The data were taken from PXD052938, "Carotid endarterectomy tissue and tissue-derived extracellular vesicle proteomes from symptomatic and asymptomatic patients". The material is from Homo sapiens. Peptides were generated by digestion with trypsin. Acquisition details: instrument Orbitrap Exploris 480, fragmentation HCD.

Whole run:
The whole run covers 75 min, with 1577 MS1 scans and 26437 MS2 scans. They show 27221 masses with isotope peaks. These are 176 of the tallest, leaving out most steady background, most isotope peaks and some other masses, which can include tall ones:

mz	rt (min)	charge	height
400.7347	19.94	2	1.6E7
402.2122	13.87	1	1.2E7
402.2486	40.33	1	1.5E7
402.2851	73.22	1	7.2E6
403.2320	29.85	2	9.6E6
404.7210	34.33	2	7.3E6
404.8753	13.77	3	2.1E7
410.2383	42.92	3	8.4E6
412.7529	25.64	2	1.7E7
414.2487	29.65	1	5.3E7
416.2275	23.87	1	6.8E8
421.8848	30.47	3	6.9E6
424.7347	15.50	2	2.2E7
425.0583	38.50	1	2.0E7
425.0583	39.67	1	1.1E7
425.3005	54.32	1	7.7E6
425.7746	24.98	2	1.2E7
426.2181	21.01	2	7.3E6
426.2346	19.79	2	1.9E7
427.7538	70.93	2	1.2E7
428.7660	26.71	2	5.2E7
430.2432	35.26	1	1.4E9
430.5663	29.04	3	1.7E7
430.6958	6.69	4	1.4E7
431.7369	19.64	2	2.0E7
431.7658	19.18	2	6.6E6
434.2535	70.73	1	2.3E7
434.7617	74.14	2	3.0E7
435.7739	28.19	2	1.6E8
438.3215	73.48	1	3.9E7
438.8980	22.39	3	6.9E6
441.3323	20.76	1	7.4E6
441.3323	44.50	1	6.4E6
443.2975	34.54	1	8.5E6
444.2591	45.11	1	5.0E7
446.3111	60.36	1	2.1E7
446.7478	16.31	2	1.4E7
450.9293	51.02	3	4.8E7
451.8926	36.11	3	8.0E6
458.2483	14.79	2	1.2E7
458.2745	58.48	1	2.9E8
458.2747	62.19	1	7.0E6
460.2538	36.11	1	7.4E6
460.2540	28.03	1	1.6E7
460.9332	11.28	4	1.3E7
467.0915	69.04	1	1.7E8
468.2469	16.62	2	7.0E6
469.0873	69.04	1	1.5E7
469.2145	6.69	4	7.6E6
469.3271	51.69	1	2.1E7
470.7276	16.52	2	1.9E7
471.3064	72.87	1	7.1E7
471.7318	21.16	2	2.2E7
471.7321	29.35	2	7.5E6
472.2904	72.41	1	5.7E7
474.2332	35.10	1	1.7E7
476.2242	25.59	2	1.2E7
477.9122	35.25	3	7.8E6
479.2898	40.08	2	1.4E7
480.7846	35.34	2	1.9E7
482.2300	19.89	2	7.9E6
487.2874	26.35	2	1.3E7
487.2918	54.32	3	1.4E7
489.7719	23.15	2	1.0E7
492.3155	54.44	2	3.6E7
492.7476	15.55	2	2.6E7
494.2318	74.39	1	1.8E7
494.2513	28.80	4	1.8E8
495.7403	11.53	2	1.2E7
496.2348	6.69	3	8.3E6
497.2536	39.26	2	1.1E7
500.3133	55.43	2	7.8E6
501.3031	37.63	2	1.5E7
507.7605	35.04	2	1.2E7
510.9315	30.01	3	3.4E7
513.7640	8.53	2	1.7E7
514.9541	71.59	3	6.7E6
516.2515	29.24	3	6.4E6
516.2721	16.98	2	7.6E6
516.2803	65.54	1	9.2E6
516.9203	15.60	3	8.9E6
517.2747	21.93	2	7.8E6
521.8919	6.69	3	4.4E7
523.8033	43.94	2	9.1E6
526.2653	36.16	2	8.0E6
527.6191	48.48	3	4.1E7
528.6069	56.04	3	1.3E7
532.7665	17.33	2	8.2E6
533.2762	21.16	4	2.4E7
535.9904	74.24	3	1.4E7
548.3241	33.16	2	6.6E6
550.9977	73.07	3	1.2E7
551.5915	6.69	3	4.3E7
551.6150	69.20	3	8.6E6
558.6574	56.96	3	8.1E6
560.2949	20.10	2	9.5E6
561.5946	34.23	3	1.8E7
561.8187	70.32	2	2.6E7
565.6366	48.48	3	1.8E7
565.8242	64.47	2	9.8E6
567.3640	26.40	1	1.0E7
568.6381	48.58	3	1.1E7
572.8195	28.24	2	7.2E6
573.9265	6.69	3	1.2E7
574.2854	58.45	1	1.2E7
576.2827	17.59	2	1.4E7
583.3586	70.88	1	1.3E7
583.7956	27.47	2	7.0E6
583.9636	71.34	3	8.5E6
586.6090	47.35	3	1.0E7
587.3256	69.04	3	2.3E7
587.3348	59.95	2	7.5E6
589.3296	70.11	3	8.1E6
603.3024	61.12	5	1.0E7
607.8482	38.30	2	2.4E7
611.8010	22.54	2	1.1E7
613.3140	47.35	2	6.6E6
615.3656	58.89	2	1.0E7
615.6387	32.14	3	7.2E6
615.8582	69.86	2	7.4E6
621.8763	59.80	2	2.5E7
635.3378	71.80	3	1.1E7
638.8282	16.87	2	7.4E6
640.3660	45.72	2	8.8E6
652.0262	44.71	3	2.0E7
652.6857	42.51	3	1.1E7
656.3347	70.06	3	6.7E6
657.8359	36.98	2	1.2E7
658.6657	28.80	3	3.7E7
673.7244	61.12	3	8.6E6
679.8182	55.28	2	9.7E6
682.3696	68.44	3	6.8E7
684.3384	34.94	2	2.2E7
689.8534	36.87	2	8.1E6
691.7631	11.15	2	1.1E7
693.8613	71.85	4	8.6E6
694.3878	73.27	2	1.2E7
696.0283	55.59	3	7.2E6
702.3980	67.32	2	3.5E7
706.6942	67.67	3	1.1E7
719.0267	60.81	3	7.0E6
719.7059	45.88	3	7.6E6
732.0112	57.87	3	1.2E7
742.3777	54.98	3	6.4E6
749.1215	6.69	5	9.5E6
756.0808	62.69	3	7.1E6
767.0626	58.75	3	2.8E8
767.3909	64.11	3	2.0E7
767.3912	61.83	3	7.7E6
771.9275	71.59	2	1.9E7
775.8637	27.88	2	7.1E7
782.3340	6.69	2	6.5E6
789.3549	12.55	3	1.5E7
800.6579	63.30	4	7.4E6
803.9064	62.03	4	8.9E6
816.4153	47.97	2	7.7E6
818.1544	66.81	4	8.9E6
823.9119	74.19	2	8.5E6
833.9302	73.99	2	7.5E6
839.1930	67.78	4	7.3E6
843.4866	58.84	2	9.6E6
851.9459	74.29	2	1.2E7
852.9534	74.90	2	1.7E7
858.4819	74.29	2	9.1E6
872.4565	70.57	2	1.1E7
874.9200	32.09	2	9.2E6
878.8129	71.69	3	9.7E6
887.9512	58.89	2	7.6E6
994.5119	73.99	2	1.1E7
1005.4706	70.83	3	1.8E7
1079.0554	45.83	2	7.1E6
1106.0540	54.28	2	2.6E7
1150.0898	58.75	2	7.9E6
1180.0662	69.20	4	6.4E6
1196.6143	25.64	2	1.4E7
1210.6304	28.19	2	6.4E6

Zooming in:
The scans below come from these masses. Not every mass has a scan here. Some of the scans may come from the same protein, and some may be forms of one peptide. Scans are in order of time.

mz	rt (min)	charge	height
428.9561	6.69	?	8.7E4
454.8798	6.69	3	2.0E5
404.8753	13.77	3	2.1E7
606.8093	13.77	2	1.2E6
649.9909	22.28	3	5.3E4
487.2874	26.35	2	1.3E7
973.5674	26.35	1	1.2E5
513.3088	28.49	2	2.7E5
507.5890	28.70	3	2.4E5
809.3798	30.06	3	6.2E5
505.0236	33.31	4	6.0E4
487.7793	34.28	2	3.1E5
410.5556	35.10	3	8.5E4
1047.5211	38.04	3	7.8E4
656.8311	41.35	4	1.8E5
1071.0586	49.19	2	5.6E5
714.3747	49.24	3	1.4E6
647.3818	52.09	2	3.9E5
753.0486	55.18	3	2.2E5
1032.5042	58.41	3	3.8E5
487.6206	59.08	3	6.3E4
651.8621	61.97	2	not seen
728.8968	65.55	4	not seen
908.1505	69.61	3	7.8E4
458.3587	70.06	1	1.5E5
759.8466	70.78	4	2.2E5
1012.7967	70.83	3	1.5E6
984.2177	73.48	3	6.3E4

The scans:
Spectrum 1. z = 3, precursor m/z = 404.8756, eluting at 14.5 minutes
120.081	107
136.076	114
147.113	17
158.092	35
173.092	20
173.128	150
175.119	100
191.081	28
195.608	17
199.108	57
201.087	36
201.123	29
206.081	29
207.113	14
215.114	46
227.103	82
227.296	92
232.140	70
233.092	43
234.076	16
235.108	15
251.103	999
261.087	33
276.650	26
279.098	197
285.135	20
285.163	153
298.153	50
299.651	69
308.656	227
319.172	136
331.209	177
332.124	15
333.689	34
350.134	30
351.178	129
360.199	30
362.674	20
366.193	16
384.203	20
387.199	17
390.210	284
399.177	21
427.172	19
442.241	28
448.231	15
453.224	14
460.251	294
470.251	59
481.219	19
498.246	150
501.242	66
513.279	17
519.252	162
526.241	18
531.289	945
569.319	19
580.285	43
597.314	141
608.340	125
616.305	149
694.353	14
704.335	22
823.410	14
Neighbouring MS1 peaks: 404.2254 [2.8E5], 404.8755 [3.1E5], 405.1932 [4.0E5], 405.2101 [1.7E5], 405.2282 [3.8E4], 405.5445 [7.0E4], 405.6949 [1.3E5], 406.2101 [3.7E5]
Possible sequences:
1) VNHFVPEAGSR (95%)
Source protein: Collagen alpha-3(VI) chain (COL6A3, P12111)
Fragment matches: imm. F 120.08, y1-NH3 158.09, y1 175.12, y4++ 195.61, y6-H2O++ 299.65, y6++ 308.66, y3 319.17, b3 351.18, internal-HFV 384.20, y4 390.21, internal-NHF 399.18, a4 470.25, b4-NH3 481.22, b4 498.25, y5-H2O 501.24, y5 519.25, a5 569.32, b5-NH3 580.29, b5 597.31, y6 616.31, b7 823.41
Probable co-eluting peptide: DYAEVGR (2+, m/z 405.19): y2 232.14, b2 279.10, y3 331.21, b3 350.13, y4 460.25, y5 531.29, y6 694.35

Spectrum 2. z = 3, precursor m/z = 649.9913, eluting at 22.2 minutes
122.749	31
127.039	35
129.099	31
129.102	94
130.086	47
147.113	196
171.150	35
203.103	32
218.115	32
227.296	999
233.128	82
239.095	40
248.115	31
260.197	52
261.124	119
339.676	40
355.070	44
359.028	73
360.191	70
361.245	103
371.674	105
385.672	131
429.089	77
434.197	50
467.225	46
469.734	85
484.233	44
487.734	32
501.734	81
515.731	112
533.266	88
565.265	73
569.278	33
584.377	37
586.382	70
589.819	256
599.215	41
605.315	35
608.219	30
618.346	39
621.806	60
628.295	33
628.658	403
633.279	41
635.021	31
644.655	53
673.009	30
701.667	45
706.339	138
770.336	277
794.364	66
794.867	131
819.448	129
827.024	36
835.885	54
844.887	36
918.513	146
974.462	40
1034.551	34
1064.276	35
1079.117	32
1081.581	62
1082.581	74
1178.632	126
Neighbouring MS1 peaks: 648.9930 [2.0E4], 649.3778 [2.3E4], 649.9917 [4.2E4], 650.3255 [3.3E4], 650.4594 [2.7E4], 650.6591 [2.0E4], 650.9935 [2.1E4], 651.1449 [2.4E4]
Possible sequences:
1) NM(+15.99)RSQHPYVLTEDTLK (99%)
Source protein: Collagen alpha-3(VI) chain (COL6A3, P12111)
Fragment matches: y1-H2O 129.10, y1-NH3 130.09, y1 147.11, y2 260.20, internal-PYV 360.19, y3 361.25, b6++ 385.67, b7++ 434.20, b8++ 515.73, b9++ 565.27, b5-CH4SO 569.28, y10++ 589.82, y5 605.32, b10++ 621.81, prec-CH4SO+++ 628.66, b5 633.28, b6-CH4SO 706.34, b6 770.34, b13++ 794.36, y7 819.45, b14-H2O++ 835.89, b14++ 844.89, y8 918.51, y9 1081.58, y9 isotope 1082.58, y10 1178.63

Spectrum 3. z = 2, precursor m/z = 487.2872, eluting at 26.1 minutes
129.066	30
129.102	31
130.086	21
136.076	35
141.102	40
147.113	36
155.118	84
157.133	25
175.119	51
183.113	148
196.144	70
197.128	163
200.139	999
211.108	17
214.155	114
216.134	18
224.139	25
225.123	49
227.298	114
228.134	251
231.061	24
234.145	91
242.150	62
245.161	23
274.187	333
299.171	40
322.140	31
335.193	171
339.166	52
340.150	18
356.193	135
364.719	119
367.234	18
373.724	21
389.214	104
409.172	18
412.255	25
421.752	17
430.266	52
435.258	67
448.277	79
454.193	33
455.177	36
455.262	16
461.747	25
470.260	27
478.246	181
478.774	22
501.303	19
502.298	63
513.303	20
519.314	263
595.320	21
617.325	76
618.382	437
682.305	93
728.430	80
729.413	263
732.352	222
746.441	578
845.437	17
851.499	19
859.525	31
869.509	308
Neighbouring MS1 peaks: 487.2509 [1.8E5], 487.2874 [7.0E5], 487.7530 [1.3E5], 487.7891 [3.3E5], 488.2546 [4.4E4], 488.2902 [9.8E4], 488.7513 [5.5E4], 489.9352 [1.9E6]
Possible sequences:
1) NLQVALTSK (99%)
Source protein: Collagen alpha-3(VI) chain (COL6A3, P12111)
Fragment matches: y1-H2O 129.10, y1-NH3 130.09, y1 147.11, a2 200.14, b2-NH3 211.11, y2-H2O 216.13, b2 228.13, y2 234.15, internal-QVA 299.17, y3 335.19, b3-NH3 339.17, b3 356.19, y7-H2O++ 364.72, y7++ 373.72, internal-LQVA 412.26, y8-NH3++ 421.75, y8++ 430.27, y4 448.28, b4 455.26, prec-NH3++ 478.77, y5-H2O 501.30, y5 519.31, y6 618.38, y7-H2O 728.43, y7-NH3 729.41, y7 746.44, y8 859.53
Probable co-eluting peptide: QIDDIDVR (2+, m/z 487.25): y1 175.12, b2 242.15, y2 274.19, y3 389.21, y4 502.30, y5 617.33, y6 732.35, y7 845.44

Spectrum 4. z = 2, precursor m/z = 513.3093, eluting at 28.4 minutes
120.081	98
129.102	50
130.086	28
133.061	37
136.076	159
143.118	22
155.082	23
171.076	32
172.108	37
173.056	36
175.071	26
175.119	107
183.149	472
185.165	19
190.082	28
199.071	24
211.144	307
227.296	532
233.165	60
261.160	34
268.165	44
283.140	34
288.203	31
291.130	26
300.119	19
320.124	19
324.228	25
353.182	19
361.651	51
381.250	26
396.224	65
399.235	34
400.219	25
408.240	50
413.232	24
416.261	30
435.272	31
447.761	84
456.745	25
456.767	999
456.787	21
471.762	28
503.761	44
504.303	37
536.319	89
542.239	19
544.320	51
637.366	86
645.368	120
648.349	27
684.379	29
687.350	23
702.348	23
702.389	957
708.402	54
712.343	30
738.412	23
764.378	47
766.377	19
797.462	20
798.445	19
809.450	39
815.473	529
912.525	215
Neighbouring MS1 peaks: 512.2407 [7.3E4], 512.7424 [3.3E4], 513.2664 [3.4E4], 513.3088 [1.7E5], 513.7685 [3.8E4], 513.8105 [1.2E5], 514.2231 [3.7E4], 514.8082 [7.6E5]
Possible sequences:
1) LPIGTQQIR (99%)
Source protein: Collagen alpha-3(VI) chain (COL6A3, P12111)
Fragment matches: y1 175.12, a2 183.15, b2 211.14, internal-PIG 268.17, y2 288.20, b3 324.23, b4 381.25, y3-NH3 399.24, internal-IGTQ 400.22, y7++ 408.24, y3 416.26, y8-H2O++ 447.76, y8++ 456.77, prec-H2O++ 504.30, y4 544.32, y5 645.37, y6-H2O 684.38, y6 702.39, b7 738.41, y7-H2O 797.46, y7-NH3 798.45, y7 815.47, y8 912.53

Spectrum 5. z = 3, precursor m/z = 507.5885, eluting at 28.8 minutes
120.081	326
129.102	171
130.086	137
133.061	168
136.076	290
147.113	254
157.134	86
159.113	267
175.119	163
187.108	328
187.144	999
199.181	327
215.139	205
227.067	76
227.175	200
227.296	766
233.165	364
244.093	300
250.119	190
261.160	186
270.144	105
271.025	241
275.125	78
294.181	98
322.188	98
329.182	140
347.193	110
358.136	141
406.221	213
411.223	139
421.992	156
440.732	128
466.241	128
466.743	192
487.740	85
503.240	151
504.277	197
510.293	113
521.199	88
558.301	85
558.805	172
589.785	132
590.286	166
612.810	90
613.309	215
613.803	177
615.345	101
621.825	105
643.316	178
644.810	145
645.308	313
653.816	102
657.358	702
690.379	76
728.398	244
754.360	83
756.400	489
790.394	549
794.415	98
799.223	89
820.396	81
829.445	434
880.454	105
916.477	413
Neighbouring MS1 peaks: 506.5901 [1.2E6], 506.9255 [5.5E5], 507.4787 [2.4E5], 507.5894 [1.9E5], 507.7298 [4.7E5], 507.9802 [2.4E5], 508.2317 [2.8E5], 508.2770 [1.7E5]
Possible sequences:
1) TLQFGHM(+15.99)SVTVER (99%)
Source protein: Laminin subunit alpha-5 (LAMA5, O15230)
Fragment matches: imm. F 120.08, y1 175.12, a2 187.14, b2 215.14, y8++ 487.74, y4 504.28, y10++ 589.79, y10++ isotope 590.29, y11-H2O++ 644.81, y11-NH3++ 645.31, y11++ 653.82, y6 690.38
Probable co-eluting peptide: VSTAFVYTK (2+, m/z 508.28): y1 147.11, b2 187.11, y3 411.22, y4 510.29, y5 657.36, y6 728.40, y7 829.45, y8 916.48

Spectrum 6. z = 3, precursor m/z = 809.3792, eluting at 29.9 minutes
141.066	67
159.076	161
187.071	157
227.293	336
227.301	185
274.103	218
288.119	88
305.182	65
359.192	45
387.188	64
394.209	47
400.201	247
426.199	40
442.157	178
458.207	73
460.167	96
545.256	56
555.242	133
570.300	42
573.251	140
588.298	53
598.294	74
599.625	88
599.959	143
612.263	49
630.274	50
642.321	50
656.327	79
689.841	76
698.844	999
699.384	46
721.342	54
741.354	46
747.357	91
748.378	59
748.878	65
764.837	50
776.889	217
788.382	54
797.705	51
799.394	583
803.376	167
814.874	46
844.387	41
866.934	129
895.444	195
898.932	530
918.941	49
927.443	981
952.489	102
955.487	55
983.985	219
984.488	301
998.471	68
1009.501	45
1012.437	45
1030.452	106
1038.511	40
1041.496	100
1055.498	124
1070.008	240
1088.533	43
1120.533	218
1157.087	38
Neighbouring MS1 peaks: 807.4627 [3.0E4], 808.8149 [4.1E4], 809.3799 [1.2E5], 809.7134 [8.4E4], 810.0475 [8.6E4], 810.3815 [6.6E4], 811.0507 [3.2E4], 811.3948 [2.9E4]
Possible sequences:
1) GETGDLGPM(+15.99)GVP(+15.99)GRDGVPGGPGETGK (50%)
2) GETGDLGP(+15.99)MGVP(+15.99)GRDGVPGGPGETGK (25%)
3) anything else (25%)
The fragments leave the site open.
Source protein: Collagen alpha-3(VI) chain (COL6A3, P12111), if the peptide is right
Fragment matches, assuming the first: a2 159.08, b2 187.07, internal-TGD 274.10, b3 288.12, y3 305.18, internal-TGDL 387.19, y9++ 400.20, b5-H2O 442.16, b5 460.17, a6 545.26, b6-H2O 555.24, b6 573.25, y6 588.30, internal-P(+15.99)GRDGV 598.29, b7-H2O 612.26, b7 630.27, y14++ 642.32, y15-H2O++ 689.84, y15++ 698.84, y24+++ 747.36, y16++ 748.38, y16++ isotope 748.88, b16++ 764.84, y17++ 776.89, y9 799.39, prec-H2O+++ 803.38, y19-CH4SO++ 866.93, y20-CH4SO++ 895.44, y19++ 898.93, y20++ 927.44, y11 955.49, y21++ 983.99, y21++ isotope 984.49, y22-CH4SO++ 1009.50, b11-H2O 1012.44, b11 1030.45, y22++ 1041.50, y23++ 1070.01, y24-CH4SO++ 1088.53, y24++ 1120.53

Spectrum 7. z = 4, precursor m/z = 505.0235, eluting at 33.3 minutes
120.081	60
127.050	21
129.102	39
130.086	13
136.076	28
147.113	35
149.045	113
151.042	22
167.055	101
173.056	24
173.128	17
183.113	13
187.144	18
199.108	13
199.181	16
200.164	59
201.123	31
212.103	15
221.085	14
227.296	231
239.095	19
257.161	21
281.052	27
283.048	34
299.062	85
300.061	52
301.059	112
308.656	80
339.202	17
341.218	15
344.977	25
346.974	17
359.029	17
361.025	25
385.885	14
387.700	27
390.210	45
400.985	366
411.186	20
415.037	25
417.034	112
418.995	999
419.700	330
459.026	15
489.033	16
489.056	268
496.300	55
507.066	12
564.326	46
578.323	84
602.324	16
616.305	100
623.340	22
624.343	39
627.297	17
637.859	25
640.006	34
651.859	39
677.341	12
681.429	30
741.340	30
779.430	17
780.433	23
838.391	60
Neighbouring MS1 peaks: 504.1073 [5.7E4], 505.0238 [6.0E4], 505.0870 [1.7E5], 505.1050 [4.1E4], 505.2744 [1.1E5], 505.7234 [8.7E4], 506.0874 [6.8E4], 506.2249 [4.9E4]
Relative to scan 1, this peptide measures about 804.46 Da heavier. Shared peaks include scan 1's y4, y6 and y6++.
Possible sequences:
1) VGLEHLRVNHFVPEAGSR (90%)
Source protein: Collagen alpha-3(VI) chain (COL6A3, P12111)
Fragment matches: imm. F 120.08, a2 129.10, y6++ 308.66, b10+++ 385.89, y4 390.21, b10++ 578.32, y6 616.31, y17+++ 640.01, b11++ 651.86

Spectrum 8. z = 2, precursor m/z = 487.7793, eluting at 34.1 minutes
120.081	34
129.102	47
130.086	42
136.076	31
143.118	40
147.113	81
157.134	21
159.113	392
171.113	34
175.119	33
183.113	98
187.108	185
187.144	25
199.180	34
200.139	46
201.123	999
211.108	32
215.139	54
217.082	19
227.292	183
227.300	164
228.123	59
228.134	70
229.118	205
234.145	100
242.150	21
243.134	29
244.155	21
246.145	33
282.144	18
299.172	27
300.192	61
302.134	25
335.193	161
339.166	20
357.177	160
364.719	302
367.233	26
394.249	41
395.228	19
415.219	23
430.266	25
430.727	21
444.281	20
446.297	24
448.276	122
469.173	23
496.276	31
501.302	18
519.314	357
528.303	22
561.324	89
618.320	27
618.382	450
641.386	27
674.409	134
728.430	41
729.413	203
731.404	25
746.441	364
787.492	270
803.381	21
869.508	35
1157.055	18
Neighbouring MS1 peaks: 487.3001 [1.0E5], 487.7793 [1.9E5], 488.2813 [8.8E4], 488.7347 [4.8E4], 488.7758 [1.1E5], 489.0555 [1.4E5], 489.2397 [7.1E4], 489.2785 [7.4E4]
Against scan 3, the neutral mass is about 0.98 Da heavier. Recurring here: that scan's y1, y2, y3, y4, y5, y6, y7 and y8++. Shifted by that mass: scan 3's b2 to 229.12, b3 to 357.18.
Possible sequences:
1) N(+0.98)LQVALTSK (98%)
Source protein: Collagen alpha-3(VI) chain (COL6A3, P12111)
Fragment matches: y1-H2O 129.10, y1-NH3 130.09, internal-VA-CO 143.12, y1 147.11, internal-VA 171.11, internal-LT-CO 187.14, internal-QV-CO 200.14, a2 201.12, b2-H2O 211.11, internal-LT 215.14, internal-QV 228.13, b2 229.12, y2 234.15, internal-LQ 242.15, internal-QVA 299.17, y3 335.19, b3-H2O 339.17, b3 357.18, y7-H2O++ 364.72, y8++ 430.27, y4 448.28, y5-H2O 501.30, y5 519.31, y6 618.38, y7-H2O 728.43, y7-NH3 729.41, y7 746.44

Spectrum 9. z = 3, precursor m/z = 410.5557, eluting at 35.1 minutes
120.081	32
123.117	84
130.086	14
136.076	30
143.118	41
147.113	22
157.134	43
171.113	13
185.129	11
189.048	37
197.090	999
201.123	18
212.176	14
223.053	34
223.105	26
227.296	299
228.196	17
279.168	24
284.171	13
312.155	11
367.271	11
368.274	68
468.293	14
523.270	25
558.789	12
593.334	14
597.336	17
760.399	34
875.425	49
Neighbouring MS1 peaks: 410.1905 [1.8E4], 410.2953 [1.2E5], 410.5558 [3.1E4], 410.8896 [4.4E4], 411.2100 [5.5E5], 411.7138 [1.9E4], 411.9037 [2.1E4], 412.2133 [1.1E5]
Possible sequences:
1) LAGLDYELAHK (90%)
Source protein: Signal peptide, CUB and EGF-like domain-containing protein 3 (SCUBE3, Q8IX30)
Fragment matches: y1-NH3 130.09, imm. Y 136.08, y1 147.11, a2 157.13, b2 185.13, y2 284.17, y4 468.29, y9++ 523.27, y10++ 558.79, y5 597.34, y6 760.40, y7 875.43

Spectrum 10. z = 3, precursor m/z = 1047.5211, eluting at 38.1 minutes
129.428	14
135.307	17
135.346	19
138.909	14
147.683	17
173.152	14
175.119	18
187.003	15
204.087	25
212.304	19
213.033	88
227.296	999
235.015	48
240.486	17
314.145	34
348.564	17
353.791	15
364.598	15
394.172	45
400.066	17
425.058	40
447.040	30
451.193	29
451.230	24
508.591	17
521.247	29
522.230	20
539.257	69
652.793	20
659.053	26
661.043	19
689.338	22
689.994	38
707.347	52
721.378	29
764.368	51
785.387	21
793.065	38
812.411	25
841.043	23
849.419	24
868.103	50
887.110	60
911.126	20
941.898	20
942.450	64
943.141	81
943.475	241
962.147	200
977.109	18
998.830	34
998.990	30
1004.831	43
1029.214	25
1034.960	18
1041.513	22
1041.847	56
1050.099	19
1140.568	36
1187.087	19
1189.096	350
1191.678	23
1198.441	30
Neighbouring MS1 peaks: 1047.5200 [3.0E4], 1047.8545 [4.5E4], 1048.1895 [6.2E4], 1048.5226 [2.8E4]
Possible sequences:
1) GAQGPAGPAGPP(+15.99)GLIGEQGISGPRGSGGAAGAP(+15.99)GER (35%)
2) anything else (65%)
Source protein: Collagen alpha-3(VI) chain (COL6A3, P12111), if the peptide is right
Fragment matches: y1 175.12, b4 314.15, b5-NH3 394.17, internal-PAGPAG 451.23, b7-H2O 521.25, b7-NH3 522.23, b7 539.26, b9-H2O 689.34, b9 707.35, b10 764.37, y18++ 785.39, y19++ 849.42, y21++ 942.45, y33+++ 962.15, y22++ 998.99, y34+++ 1004.83, prec-H2O+++ 1041.51, prec-NH3+++ 1041.85, y25++ 1140.57, y26++ 1189.10

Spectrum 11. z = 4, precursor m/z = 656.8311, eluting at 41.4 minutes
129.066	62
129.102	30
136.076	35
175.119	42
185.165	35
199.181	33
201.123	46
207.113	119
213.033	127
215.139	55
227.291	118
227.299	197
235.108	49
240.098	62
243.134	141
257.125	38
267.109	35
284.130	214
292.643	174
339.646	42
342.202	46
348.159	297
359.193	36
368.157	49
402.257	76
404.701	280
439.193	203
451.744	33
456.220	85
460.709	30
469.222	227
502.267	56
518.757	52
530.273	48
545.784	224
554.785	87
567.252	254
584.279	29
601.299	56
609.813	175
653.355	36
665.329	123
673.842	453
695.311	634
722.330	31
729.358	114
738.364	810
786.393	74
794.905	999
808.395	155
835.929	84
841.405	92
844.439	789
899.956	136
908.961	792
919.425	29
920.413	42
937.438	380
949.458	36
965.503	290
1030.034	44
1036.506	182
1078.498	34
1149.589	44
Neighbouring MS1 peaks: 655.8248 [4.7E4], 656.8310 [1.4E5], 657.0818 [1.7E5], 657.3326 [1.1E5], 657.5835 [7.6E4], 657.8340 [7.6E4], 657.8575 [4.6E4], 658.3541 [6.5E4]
Possible sequences:
1) HETAQQLEVLEQQSTSLGQDARR (99%)
Source protein: Laminin subunit alpha-5 (LAMA5, O15230)
Fragment matches: y1 175.12, internal-SL 201.12, internal-LE-CO 215.14, internal-LE 243.13, internal-QQ 257.13, b2 267.11, b5++ 284.13, b6-NH3++ 339.65, internal-LEV 342.20, b6++ 348.16, internal-TSLG 359.19, b3 368.16, y3 402.26, b7++ 404.70, b4 439.19, y8++ 451.74, b8-NH3++ 460.71, b8++ 469.22, y9++ 502.27, b9++ 518.76, y14+++ 530.27, y10++ 545.78, b5 567.25, y11-NH3++ 601.30, y11++ 609.81, y12-NH3++ 665.33, y12++ 673.84, b6 695.31, y13-H2O++ 729.36, y13++ 738.36, y14-NH3++ 786.39, y14++ 794.91, b7 808.40, y15-NH3++ 835.93, y15++ 844.44, y16-H2O++ 899.96, y16++ 908.96, b8-H2O 919.43, b8-NH3 920.41, b8 937.44, y17++ 965.50, b9 1036.51, b10 1149.59

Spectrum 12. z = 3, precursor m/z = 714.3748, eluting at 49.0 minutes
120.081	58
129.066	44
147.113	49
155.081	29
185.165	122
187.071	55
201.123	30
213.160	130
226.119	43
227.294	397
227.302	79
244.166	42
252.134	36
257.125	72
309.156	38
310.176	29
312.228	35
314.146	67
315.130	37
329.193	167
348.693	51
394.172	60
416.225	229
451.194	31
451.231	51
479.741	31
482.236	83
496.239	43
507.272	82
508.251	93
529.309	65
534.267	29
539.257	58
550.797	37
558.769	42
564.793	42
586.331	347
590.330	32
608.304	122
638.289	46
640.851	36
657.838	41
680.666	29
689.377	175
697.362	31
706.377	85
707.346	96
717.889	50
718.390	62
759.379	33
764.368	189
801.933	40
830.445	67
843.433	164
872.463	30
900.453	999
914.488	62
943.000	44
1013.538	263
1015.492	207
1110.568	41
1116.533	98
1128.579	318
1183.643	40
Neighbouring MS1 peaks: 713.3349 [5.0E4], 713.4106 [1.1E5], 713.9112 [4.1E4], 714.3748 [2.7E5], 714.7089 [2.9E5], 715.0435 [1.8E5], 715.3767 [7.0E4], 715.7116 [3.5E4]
Possible sequences:
1) GAQGPAGPAGPPGLIGEQGISGPR (99%)
Source protein: Collagen alpha-3(VI) chain (COL6A3, P12111)
Fragment matches: b2 129.07, internal-GP 155.08, internal-GE 187.07, internal-IS 201.12, internal-GPA 226.12, internal-GPP 252.13, b3 257.13, internal-GPPG 309.16, b4 314.15, internal-GEQ 315.13, y3 329.19, y7-H2O++ 348.69, b5-NH3 394.17, y4 416.23, internal-PAGPAG 451.23, b6 482.24, y10++ 507.27, y5 529.31, b7 539.26, y6 586.33, y13++ 640.85, y14++ 689.38, y7-NH3 697.36, b9 707.35, y15++ 717.89, y15++ isotope 718.39, b10 764.37, y17++ 801.93, y18++ 830.45, y8 843.43, y9 900.45, y20++ 914.49, y21++ 943.00, y10 1013.54, b13 1015.49, b14-H2O 1110.57, b14 1128.58, y12 1183.64

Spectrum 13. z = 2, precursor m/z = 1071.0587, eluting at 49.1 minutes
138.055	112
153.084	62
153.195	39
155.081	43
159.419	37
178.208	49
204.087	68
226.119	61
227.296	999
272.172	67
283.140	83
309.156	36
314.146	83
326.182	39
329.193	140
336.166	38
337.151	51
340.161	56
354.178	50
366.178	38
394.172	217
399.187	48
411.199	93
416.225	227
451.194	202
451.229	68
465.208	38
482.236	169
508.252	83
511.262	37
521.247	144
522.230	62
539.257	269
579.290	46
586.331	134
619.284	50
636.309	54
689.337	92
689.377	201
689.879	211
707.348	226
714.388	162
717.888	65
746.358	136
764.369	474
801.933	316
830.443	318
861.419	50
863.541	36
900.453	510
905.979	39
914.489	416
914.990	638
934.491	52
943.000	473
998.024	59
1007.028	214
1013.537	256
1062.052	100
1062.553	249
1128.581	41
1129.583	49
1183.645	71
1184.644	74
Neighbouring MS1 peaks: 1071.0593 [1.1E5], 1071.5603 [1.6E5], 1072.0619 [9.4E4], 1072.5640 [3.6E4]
The same neutral mass as scan 12, at another charge and at about the same time. The peaks in common include scan 12's y10, y12, y14++, y15++, y17++, y18++, y20++ and y21++.
Possible sequences:
1) GAQGPAGPAGPPGLIGEQGISGPR (99%)
Source protein: Collagen alpha-3(VI) chain (COL6A3, P12111)
Fragment matches: internal-GP 155.08, internal-GPA 226.12, y2 272.17, internal-QGP 283.14, internal-GPPG 309.16, b4 314.15, y3 329.19, internal-AQGP 354.18, b5-NH3 394.17, b5 411.20, y4 416.23, internal-PAGPAG 451.23, b6-NH3 465.21, b6 482.24, a7 511.26, b7-H2O 521.25, b7-NH3 522.23, b7 539.26, y6 586.33, b8-NH3 619.28, b8 636.31, b9-H2O 689.34, y14++ 689.38, y14++ isotope 689.88, b9 707.35, y7 714.39, y15++ 717.89, b10-H2O 746.36, b10 764.37, y17++ 801.93, y18++ 830.44, b11 861.42, y9 900.45, y20-NH3++ 905.98, y20++ 914.49, y20++ isotope 914.99, y21-NH3++ 934.49, y21++ 943.00, y22-H2O++ 998.02, y22++ 1007.03, y10 1013.54, prec-H2O++ 1062.05, prec-NH3++ 1062.55, b14 1128.58, b14 isotope 1129.58, y12 1183.65, y12 isotope 1184.64

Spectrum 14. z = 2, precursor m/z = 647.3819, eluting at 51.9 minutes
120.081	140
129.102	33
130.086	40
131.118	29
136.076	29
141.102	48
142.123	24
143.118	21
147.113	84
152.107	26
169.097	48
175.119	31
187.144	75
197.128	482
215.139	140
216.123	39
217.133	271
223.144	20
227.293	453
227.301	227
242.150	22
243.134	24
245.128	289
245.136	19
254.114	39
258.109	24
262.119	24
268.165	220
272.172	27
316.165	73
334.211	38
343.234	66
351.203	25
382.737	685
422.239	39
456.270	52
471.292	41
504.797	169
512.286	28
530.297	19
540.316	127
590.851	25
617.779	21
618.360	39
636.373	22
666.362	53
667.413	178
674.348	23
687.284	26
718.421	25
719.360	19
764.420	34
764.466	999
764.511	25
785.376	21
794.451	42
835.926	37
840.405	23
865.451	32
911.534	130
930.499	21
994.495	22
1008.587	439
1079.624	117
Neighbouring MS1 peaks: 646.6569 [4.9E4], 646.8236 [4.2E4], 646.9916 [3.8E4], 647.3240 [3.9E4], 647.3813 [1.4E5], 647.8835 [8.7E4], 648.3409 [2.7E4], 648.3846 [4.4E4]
Possible sequences:
1) LTAPFPPVGAPVK (99%)
Source protein: Collagen alpha-1(VIII) chain (COL8A1, P27658)
Fragment matches: imm. F 120.08, y1-H2O 129.10, y1-NH3 130.09, internal-AP-CO 141.10, y1 147.11, internal-AP 169.10, a2 187.14, b2-H2O 197.13, b2 215.14, internal-PF-CO 217.13, internal-PF 245.13, b3-H2O 268.17, internal-APF 316.17, y7++ 334.21, y3 343.23, internal-PPVG 351.20, y8++ 382.74, internal-PPVGA 422.24, y9++ 456.27, y5 471.29, y10++ 504.80, b5-H2O 512.29, b5 530.30, y11++ 540.32, y7 667.41, y8 764.47, y9 911.53, y10 1008.59, y11 1079.62

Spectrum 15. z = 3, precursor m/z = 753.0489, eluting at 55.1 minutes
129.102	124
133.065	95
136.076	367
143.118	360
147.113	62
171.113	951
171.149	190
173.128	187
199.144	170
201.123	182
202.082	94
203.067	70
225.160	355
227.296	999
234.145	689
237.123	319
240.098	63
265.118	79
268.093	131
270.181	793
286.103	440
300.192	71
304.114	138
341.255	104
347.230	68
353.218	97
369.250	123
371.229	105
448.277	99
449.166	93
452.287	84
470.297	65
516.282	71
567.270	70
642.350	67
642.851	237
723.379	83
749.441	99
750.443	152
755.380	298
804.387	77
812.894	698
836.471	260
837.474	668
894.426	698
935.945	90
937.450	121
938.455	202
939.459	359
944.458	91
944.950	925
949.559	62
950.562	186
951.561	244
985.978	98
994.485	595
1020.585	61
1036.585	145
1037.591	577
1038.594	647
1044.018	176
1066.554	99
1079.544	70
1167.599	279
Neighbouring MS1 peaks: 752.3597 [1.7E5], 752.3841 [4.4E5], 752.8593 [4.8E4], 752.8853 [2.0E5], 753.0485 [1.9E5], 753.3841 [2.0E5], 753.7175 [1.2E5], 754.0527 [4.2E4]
Possible sequences:
1) VAVVTYN(+0.98)NEVTTEIRFADSK (95%)
2) VAVVTYNN(+0.98)EVTTEIRFADSK (5%)
The fragments leave the site open.
Source protein: Collagen alpha-3(VI) chain (COL6A3, P12111)
Fragment matches, assuming the first: y1-H2O 129.10, imm. Y 136.08, a2 143.12, y1 147.11, b2 171.11, internal-VV-CO 171.15, internal-VT-CO 173.13, internal-VV 199.14, internal-VT 201.12, internal-DS 203.07, y2 234.15, internal-TY-CO 237.12, internal-TY 265.12, b3 270.18, internal-VVT 300.19, a4 341.26, b4 369.25, internal-AVVT 371.23, b5-H2O 452.29, b5 470.30, y6 723.38, y13++ 755.38, y14-NH3++ 804.39, y14++ 812.89, y7 836.47, y15++ 894.43, y16-H2O++ 935.95, y16++ 944.95, y17-NH3++ 985.98, y17++ 994.49, y18++ 1044.02, y9 1066.55, y19++ 1079.54, y10 1167.60

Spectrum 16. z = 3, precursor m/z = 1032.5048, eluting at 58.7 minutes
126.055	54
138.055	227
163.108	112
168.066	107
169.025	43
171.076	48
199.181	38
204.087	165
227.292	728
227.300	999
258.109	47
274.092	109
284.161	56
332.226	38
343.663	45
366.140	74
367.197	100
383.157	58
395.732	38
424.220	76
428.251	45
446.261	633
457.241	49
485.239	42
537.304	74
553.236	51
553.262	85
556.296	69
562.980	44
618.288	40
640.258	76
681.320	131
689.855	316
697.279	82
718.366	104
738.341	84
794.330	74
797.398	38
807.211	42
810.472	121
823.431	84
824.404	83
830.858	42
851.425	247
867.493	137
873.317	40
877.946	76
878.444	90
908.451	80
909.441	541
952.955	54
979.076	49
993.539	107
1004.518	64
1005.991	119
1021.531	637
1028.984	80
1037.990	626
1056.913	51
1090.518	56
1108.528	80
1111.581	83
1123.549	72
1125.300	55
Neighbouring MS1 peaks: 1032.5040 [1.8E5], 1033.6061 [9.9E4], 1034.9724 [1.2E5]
Possible sequences:
1) GIP(+15.99)GPVGEQGLP(+15.99)GSP(+15.99)GPDGPP(+15.99)GPM(+15.99)GP(+15.99)P(+15.99)GLPGLK (20%)
2) GIP(+15.99)GPVGEQGLP(+15.99)GSP(+15.99)GPDGP(+15.99)PGPM(+15.99)GPP(+15.99)GLP(+15.99)GLK (20%)
3) anything else (60%)
The fragments leave the site open.
Source protein: Collagen alpha-1(V) chain (COL5A1, P20908), if the peptide is right
Fragment matches, assuming the first: internal-P(+15.99)GS 258.11, b3 284.16, internal-P(+15.99)GPV 367.20, internal-P(+15.99)GPD 383.16, internal-P(+15.99)GPVG 424.22, b6 537.30, internal-P(+15.99)GPVGE 553.26, y11++ 556.30, y14++ 689.86, y15++ 718.37, y8 810.47, a9 823.43, y17++ 824.40, b9 851.43, y9 867.49, b10 908.45, y19++ 909.44, y20++ 952.96, a11 993.54, y22-CH4SO++ 1005.99, b11 1021.53, y22-H2O++ 1028.98, y22++ 1037.99, y11 1111.58

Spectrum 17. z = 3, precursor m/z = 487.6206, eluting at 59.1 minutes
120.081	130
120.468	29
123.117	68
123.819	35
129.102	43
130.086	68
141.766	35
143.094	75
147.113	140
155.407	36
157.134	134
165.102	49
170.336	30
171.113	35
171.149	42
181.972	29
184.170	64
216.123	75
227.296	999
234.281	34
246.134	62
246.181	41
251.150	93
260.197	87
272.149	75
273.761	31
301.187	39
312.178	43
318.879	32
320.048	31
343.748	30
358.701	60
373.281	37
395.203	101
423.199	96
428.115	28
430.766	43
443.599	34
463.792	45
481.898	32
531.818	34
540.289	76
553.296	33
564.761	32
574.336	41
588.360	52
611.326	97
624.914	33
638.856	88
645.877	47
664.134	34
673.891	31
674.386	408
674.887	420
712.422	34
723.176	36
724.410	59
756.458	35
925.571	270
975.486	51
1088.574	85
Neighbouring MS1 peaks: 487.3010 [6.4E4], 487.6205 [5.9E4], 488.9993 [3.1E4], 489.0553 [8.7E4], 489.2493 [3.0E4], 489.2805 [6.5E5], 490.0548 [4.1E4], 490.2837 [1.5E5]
Possible sequences:
1) IGDLHPQIVN(+0.98)LLK (75%)
2) IGDLHPQ(+0.98)IVNLLK (20%)
The fragments leave the site open.
Source protein: Collagen alpha-3(VI) chain (COL6A3, P12111)
Fragment matches, assuming the first: y1-H2O 129.10, y1-NH3 130.09, y1 147.11, b2 171.11, y2 260.20, y3 373.28, internal-GDLH 423.20, y9++ 531.82, internal-PQIVN(+0.98) 553.30, y10++ 588.36, y11++ 645.88, y12++ 674.39, y12++ isotope 674.89, y8 925.57, b10 1088.57

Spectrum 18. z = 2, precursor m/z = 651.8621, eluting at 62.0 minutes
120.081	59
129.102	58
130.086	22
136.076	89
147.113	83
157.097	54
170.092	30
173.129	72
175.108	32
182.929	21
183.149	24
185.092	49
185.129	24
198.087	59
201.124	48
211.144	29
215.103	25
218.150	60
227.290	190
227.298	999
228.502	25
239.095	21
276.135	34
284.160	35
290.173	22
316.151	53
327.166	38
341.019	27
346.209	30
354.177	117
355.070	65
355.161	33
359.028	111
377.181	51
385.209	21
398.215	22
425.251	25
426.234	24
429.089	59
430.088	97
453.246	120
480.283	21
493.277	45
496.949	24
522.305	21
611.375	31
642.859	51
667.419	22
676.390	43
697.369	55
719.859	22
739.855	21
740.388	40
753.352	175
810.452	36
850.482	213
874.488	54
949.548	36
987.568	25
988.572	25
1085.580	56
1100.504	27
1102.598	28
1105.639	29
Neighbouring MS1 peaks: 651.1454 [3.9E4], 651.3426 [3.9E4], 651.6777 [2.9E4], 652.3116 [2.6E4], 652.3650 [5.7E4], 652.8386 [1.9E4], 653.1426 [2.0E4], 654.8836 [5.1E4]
Possible sequences:
1) QS(-18.01)GVVPFIFQAK (85%)
2) anything else (15%)
Source protein: Collagen alpha-3(VI) chain (COL6A3, P12111)
Fragment matches: imm. F 120.08, y1-H2O 129.10, y1-NH3 130.09, y1 147.11, a2 170.09, b2 198.09, y2-NH3 201.12, y2 218.15, y3 346.21, b4 354.18, a5 425.25, b5 453.25, y4 493.28, prec-H2O++ 642.86, b7 697.37, b8 810.45, y7 850.48, y8 949.55, b10 1085.58, y10 1105.64

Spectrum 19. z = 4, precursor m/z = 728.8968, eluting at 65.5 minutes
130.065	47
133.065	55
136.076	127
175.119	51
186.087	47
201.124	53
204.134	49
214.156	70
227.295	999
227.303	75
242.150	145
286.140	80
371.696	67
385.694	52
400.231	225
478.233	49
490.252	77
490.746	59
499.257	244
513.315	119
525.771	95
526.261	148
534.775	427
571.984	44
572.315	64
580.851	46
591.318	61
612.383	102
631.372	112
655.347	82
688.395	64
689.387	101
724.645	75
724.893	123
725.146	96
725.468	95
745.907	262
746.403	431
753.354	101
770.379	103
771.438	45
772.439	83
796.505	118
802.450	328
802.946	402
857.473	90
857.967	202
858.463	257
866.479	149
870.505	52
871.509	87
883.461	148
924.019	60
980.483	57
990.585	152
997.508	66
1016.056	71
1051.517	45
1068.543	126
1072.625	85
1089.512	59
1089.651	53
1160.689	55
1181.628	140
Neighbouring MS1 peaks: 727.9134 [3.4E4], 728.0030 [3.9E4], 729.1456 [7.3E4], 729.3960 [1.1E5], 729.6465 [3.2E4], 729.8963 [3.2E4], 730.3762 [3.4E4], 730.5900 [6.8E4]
Possible sequences:
1) QEDRQLINALQIN(+0.98)NTAVGHALVLPAGR (80%)
2) QEDRQLINALQINN(+0.98)TAVGHALVLPAGR (10%)
Source protein: Collagen alpha-3(VI) chain (COL6A3, P12111)
Fragment matches, assuming the first: y1 175.12, internal-NA 186.09, internal-QL-CO 214.16, internal-QL 242.15, b6++ 385.69, y4 400.23, b8-H2O++ 490.25, b8-NH3++ 490.75, b8++ 499.26, y5 513.32, b9-H2O++ 525.77, b9-NH3++ 526.26, b9++ 534.78, y12++ 580.85, b10++ 591.32, y6 612.38, y13++ 631.37, b11++ 655.35, y14++ 688.40, prec-NH3++++ 724.65, prec-NH3++++ isotope 724.89, prec-NH3++++ 2nd isotope 725.15, y7 725.47, y15++ 745.91, y15++ isotope 746.40, b6-NH3 753.35, b6 770.38, y8 796.51, y16++ 802.45, y16++ isotope 802.95, y17-H2O++ 857.47, y17-NH3++ 857.97, y17-NH3++ isotope 858.46, y17++ 866.48, b7 883.46, b8-NH3 980.48, y10 990.59, b8 997.51, b9-NH3 1051.52, b9 1068.54, y11-NH3 1072.63, y11 1089.65, y12 1160.69, b10 1181.63

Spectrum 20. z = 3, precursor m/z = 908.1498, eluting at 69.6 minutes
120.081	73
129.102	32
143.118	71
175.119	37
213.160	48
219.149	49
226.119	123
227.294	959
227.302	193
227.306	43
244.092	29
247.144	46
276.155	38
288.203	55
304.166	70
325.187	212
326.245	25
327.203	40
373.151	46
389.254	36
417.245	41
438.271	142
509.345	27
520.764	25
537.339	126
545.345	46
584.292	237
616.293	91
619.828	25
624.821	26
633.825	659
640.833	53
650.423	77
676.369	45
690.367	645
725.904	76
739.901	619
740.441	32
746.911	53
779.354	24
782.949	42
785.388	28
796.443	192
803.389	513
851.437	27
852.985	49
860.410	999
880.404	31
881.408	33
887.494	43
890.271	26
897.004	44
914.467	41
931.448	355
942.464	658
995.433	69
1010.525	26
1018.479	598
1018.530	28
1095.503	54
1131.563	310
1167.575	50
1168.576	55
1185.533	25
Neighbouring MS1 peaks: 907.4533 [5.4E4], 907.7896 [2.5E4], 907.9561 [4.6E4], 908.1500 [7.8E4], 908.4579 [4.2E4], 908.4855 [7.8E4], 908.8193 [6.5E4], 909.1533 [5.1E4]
Possible sequences:
1) AGGSRVEEGVPQVLVLISAGPSSDEIR (99%)
Source protein: Collagen alpha-3(VI) chain (COL6A3, P12111)
Fragment matches: y1 175.12, internal-VL 213.16, internal-PQ 226.12, y2 288.20, internal-VPQ 325.19, internal-LVL 326.25, y3 417.25, internal-PQVL 438.27, internal-PQVLV 537.34, b12++ 584.29, b13-H2O++ 624.82, b13++ 633.83, internal-PQVLVL 650.42, b14++ 690.37, b15++ 739.90, b16++ 796.44, y7 803.39, b17++ 852.99, y8 860.41, b18-H2O++ 887.49, a10 914.47, y9 931.45, b10 942.46, y10 1018.48, y11 1131.56, b12 1167.58, b12 isotope 1168.58

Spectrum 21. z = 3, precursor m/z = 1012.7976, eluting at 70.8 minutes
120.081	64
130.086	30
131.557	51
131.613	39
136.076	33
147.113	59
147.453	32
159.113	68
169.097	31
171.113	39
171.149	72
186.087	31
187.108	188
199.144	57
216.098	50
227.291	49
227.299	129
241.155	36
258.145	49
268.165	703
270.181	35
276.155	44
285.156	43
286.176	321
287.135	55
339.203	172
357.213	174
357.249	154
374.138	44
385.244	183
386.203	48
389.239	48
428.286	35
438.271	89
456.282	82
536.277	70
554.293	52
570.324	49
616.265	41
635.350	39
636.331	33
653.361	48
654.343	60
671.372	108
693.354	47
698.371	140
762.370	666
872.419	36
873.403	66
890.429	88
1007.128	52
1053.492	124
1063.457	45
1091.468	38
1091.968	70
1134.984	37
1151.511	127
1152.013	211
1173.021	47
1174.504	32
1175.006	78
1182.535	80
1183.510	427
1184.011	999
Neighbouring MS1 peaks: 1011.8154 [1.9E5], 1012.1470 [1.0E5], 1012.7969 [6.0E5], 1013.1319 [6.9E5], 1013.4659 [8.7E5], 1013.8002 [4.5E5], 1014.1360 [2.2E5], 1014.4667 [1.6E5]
Possible sequences:
1) VSVVANTPSGPVEAFDFDEYQPEM(+15.99)LEK with a sodium ion in place of a proton (+21.982 Da); the site is not settled (90%)
Source protein: Collagen alpha-3(VI) chain (COL6A3, P12111)
Fragment matches: imm. F 120.08, y1-NH3 130.09, imm. Y 136.08, y1 147.11, a2 159.11, b2-H2O 169.10, internal-VA 171.11, internal-VV-CO 171.15, internal-AN 186.09, b2 187.11, internal-VV 199.14, internal-NT 216.10, y2-H2O 258.15, b3-H2O 268.17, internal-VVA 270.18, y2 276.16, internal-VAN 285.16, b3 286.18, internal-ANT 287.14, internal-SVVA 357.21, a4 357.25, internal-PEM(+15.99) 374.14, b4 385.24, internal-VANT 386.20, y3 389.24, a5 428.29, b5-H2O 438.27, b5 456.28, y4 536.28, b6 570.32, internal-PEM(+15.99)LE 616.27, b7-H2O 653.36, b7-NH3 654.34, b7 671.37, y6-CH4SO 698.37, y6 762.37, y7-H2O 872.42, y7-NH3 873.40, y7 890.43, prec-NH3+++ 1007.13, y8 1053.49, y18++ 1091.47, y18++ isotope 1091.97, y19++ 1134.98, y20-CH4SO++ 1151.51, y20-CH4SO++ isotope 1152.01, y20-H2O++ 1174.50, y20-NH3++ 1175.01, y9 1182.54, y20++ 1183.51, y20++ isotope 1184.01

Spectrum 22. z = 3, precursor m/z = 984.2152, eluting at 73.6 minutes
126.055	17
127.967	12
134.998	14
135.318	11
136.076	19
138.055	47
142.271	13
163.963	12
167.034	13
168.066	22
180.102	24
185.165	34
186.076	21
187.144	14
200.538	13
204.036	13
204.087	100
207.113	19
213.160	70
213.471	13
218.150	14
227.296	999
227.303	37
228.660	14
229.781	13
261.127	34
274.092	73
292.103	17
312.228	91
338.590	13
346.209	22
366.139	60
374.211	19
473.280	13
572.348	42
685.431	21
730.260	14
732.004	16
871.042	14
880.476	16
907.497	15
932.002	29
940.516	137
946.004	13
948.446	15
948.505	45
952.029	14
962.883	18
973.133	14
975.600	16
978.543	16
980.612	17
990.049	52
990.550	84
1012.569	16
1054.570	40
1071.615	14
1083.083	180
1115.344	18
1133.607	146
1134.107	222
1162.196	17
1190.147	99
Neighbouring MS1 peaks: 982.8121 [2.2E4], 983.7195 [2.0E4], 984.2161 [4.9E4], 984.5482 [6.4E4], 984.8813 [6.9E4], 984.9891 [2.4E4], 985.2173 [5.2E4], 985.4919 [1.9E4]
Possible sequences:
1) IVVLM(+15.99)LTGEVPEQQLEEAQRVILQAK (90%)
Source protein: Collagen alpha-3(VI) chain (COL6A3, P12111)
Fragment matches: a2 185.17, b2 213.16, y2 218.15, b3 312.23, y3 346.21, internal-LM(+15.99)L 374.21, internal-VLM(+15.99)L 473.28, b5 572.35, b6 685.43, y23+++ 880.48, y16-NH3++ 932.00, y16++ 940.52, prec-CH4SO+++ 962.88, prec-NH3+++ 978.54, y17++ 990.05, y17++ isotope 990.55, y18++ 1054.57, b10 1071.62, y19++ 1083.08, y20++ 1133.61, y20++ isotope 1134.11

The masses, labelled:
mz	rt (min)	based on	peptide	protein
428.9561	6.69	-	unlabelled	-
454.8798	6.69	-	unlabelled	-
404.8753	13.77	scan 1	VNHFVPEAGSR	COL6A3
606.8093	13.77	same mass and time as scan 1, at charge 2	VNHFVPEAGSR	COL6A3
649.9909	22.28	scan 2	NM(+15.99)RSQHPYVLTEDTLK	COL6A3
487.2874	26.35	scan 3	NLQVALTSK	COL6A3
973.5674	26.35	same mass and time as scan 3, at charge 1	NLQVALTSK	COL6A3
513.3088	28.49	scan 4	LPIGTQQIR	COL6A3
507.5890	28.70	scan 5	TLQFGHM(+15.99)SVTVER	LAMA5
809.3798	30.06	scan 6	GETGDLGPM(+15.99)GVP(+15.99)GRDGVPGGPGETGK (uncertain)	COL6A3, if the peptide is right
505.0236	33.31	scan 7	VGLEHLRVNHFVPEAGSR	COL6A3
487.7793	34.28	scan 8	N(+0.98)LQVALTSK	COL6A3
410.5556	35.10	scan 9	LAGLDYELAHK	SCUBE3
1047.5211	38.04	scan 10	GAQGPAGPAGPP(+15.99)GLIGEQGISGPRGSGGAAGAP(+15.99)GER (only a guess)	COL6A3, if the peptide is right
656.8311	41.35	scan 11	HETAQQLEVLEQQSTSLGQDARR	LAMA5
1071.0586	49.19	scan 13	GAQGPAGPAGPPGLIGEQGISGPR	COL6A3
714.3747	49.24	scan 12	GAQGPAGPAGPPGLIGEQGISGPR	COL6A3
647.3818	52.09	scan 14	LTAPFPPVGAPVK	COL8A1
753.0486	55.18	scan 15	VAVVTYN(+0.98)NEVTTEIRFADSK (site uncertain)	COL6A3
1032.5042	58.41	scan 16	GIP(+15.99)GPVGEQGLP(+15.99)GSP(+15.99)GPDGPP(+15.99)GPM(+15.99)GP(+15.99)P(+15.99)GLPGLK (only a guess)	COL5A1, if the peptide is right
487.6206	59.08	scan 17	IGDLHPQIVN(+0.98)LLK (site uncertain)	COL6A3
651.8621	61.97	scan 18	QS(-18.01)GVVPFIFQAK	COL6A3
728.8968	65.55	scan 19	QEDRQLINALQIN(+0.98)NTAVGHALVLPAGR (uncertain)	COL6A3
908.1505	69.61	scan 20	AGGSRVEEGVPQVLVLISAGPSSDEIR	COL6A3
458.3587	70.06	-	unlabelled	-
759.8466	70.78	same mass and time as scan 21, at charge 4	VSVVANTPSGPVEAFDFDEYQPEM(+15.99)LEK and a sodium ion in place of a proton (+21.982 Da), position not fixed by the fragments	COL6A3
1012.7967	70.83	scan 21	VSVVANTPSGPVEAFDFDEYQPEM(+15.99)LEK + a sodium ion in place of a proton (+21.982 Da) (site open)	COL6A3
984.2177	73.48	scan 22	IVVLM(+15.99)LTGEVPEQQLEEAQRVILQAK	COL6A3

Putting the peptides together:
- Scans 1, 2, 3, 4, 7, 8, 12, 13, 15, 17, 18, 19, 20, 21 and 22: 13 peptides of Collagen alpha-3(VI) chain (COL6A3, P12111). These scans cover residues 272-280, 337-363, 965-976, 1002-1014, 1721-1738, 1887-1913, 1916-1931, 2228-2251, 2445-2464, 2475-2483, 2546-2572 and 2738-2763 of its 3177 residues. Scans 6 and 10 may belong here too.
- Scans 5 and 11: 2 peptides of Laminin subunit alpha-5 (LAMA5, O15230). These scans cover residues 2227-2249 and 2836-2848 of its 3695 residues.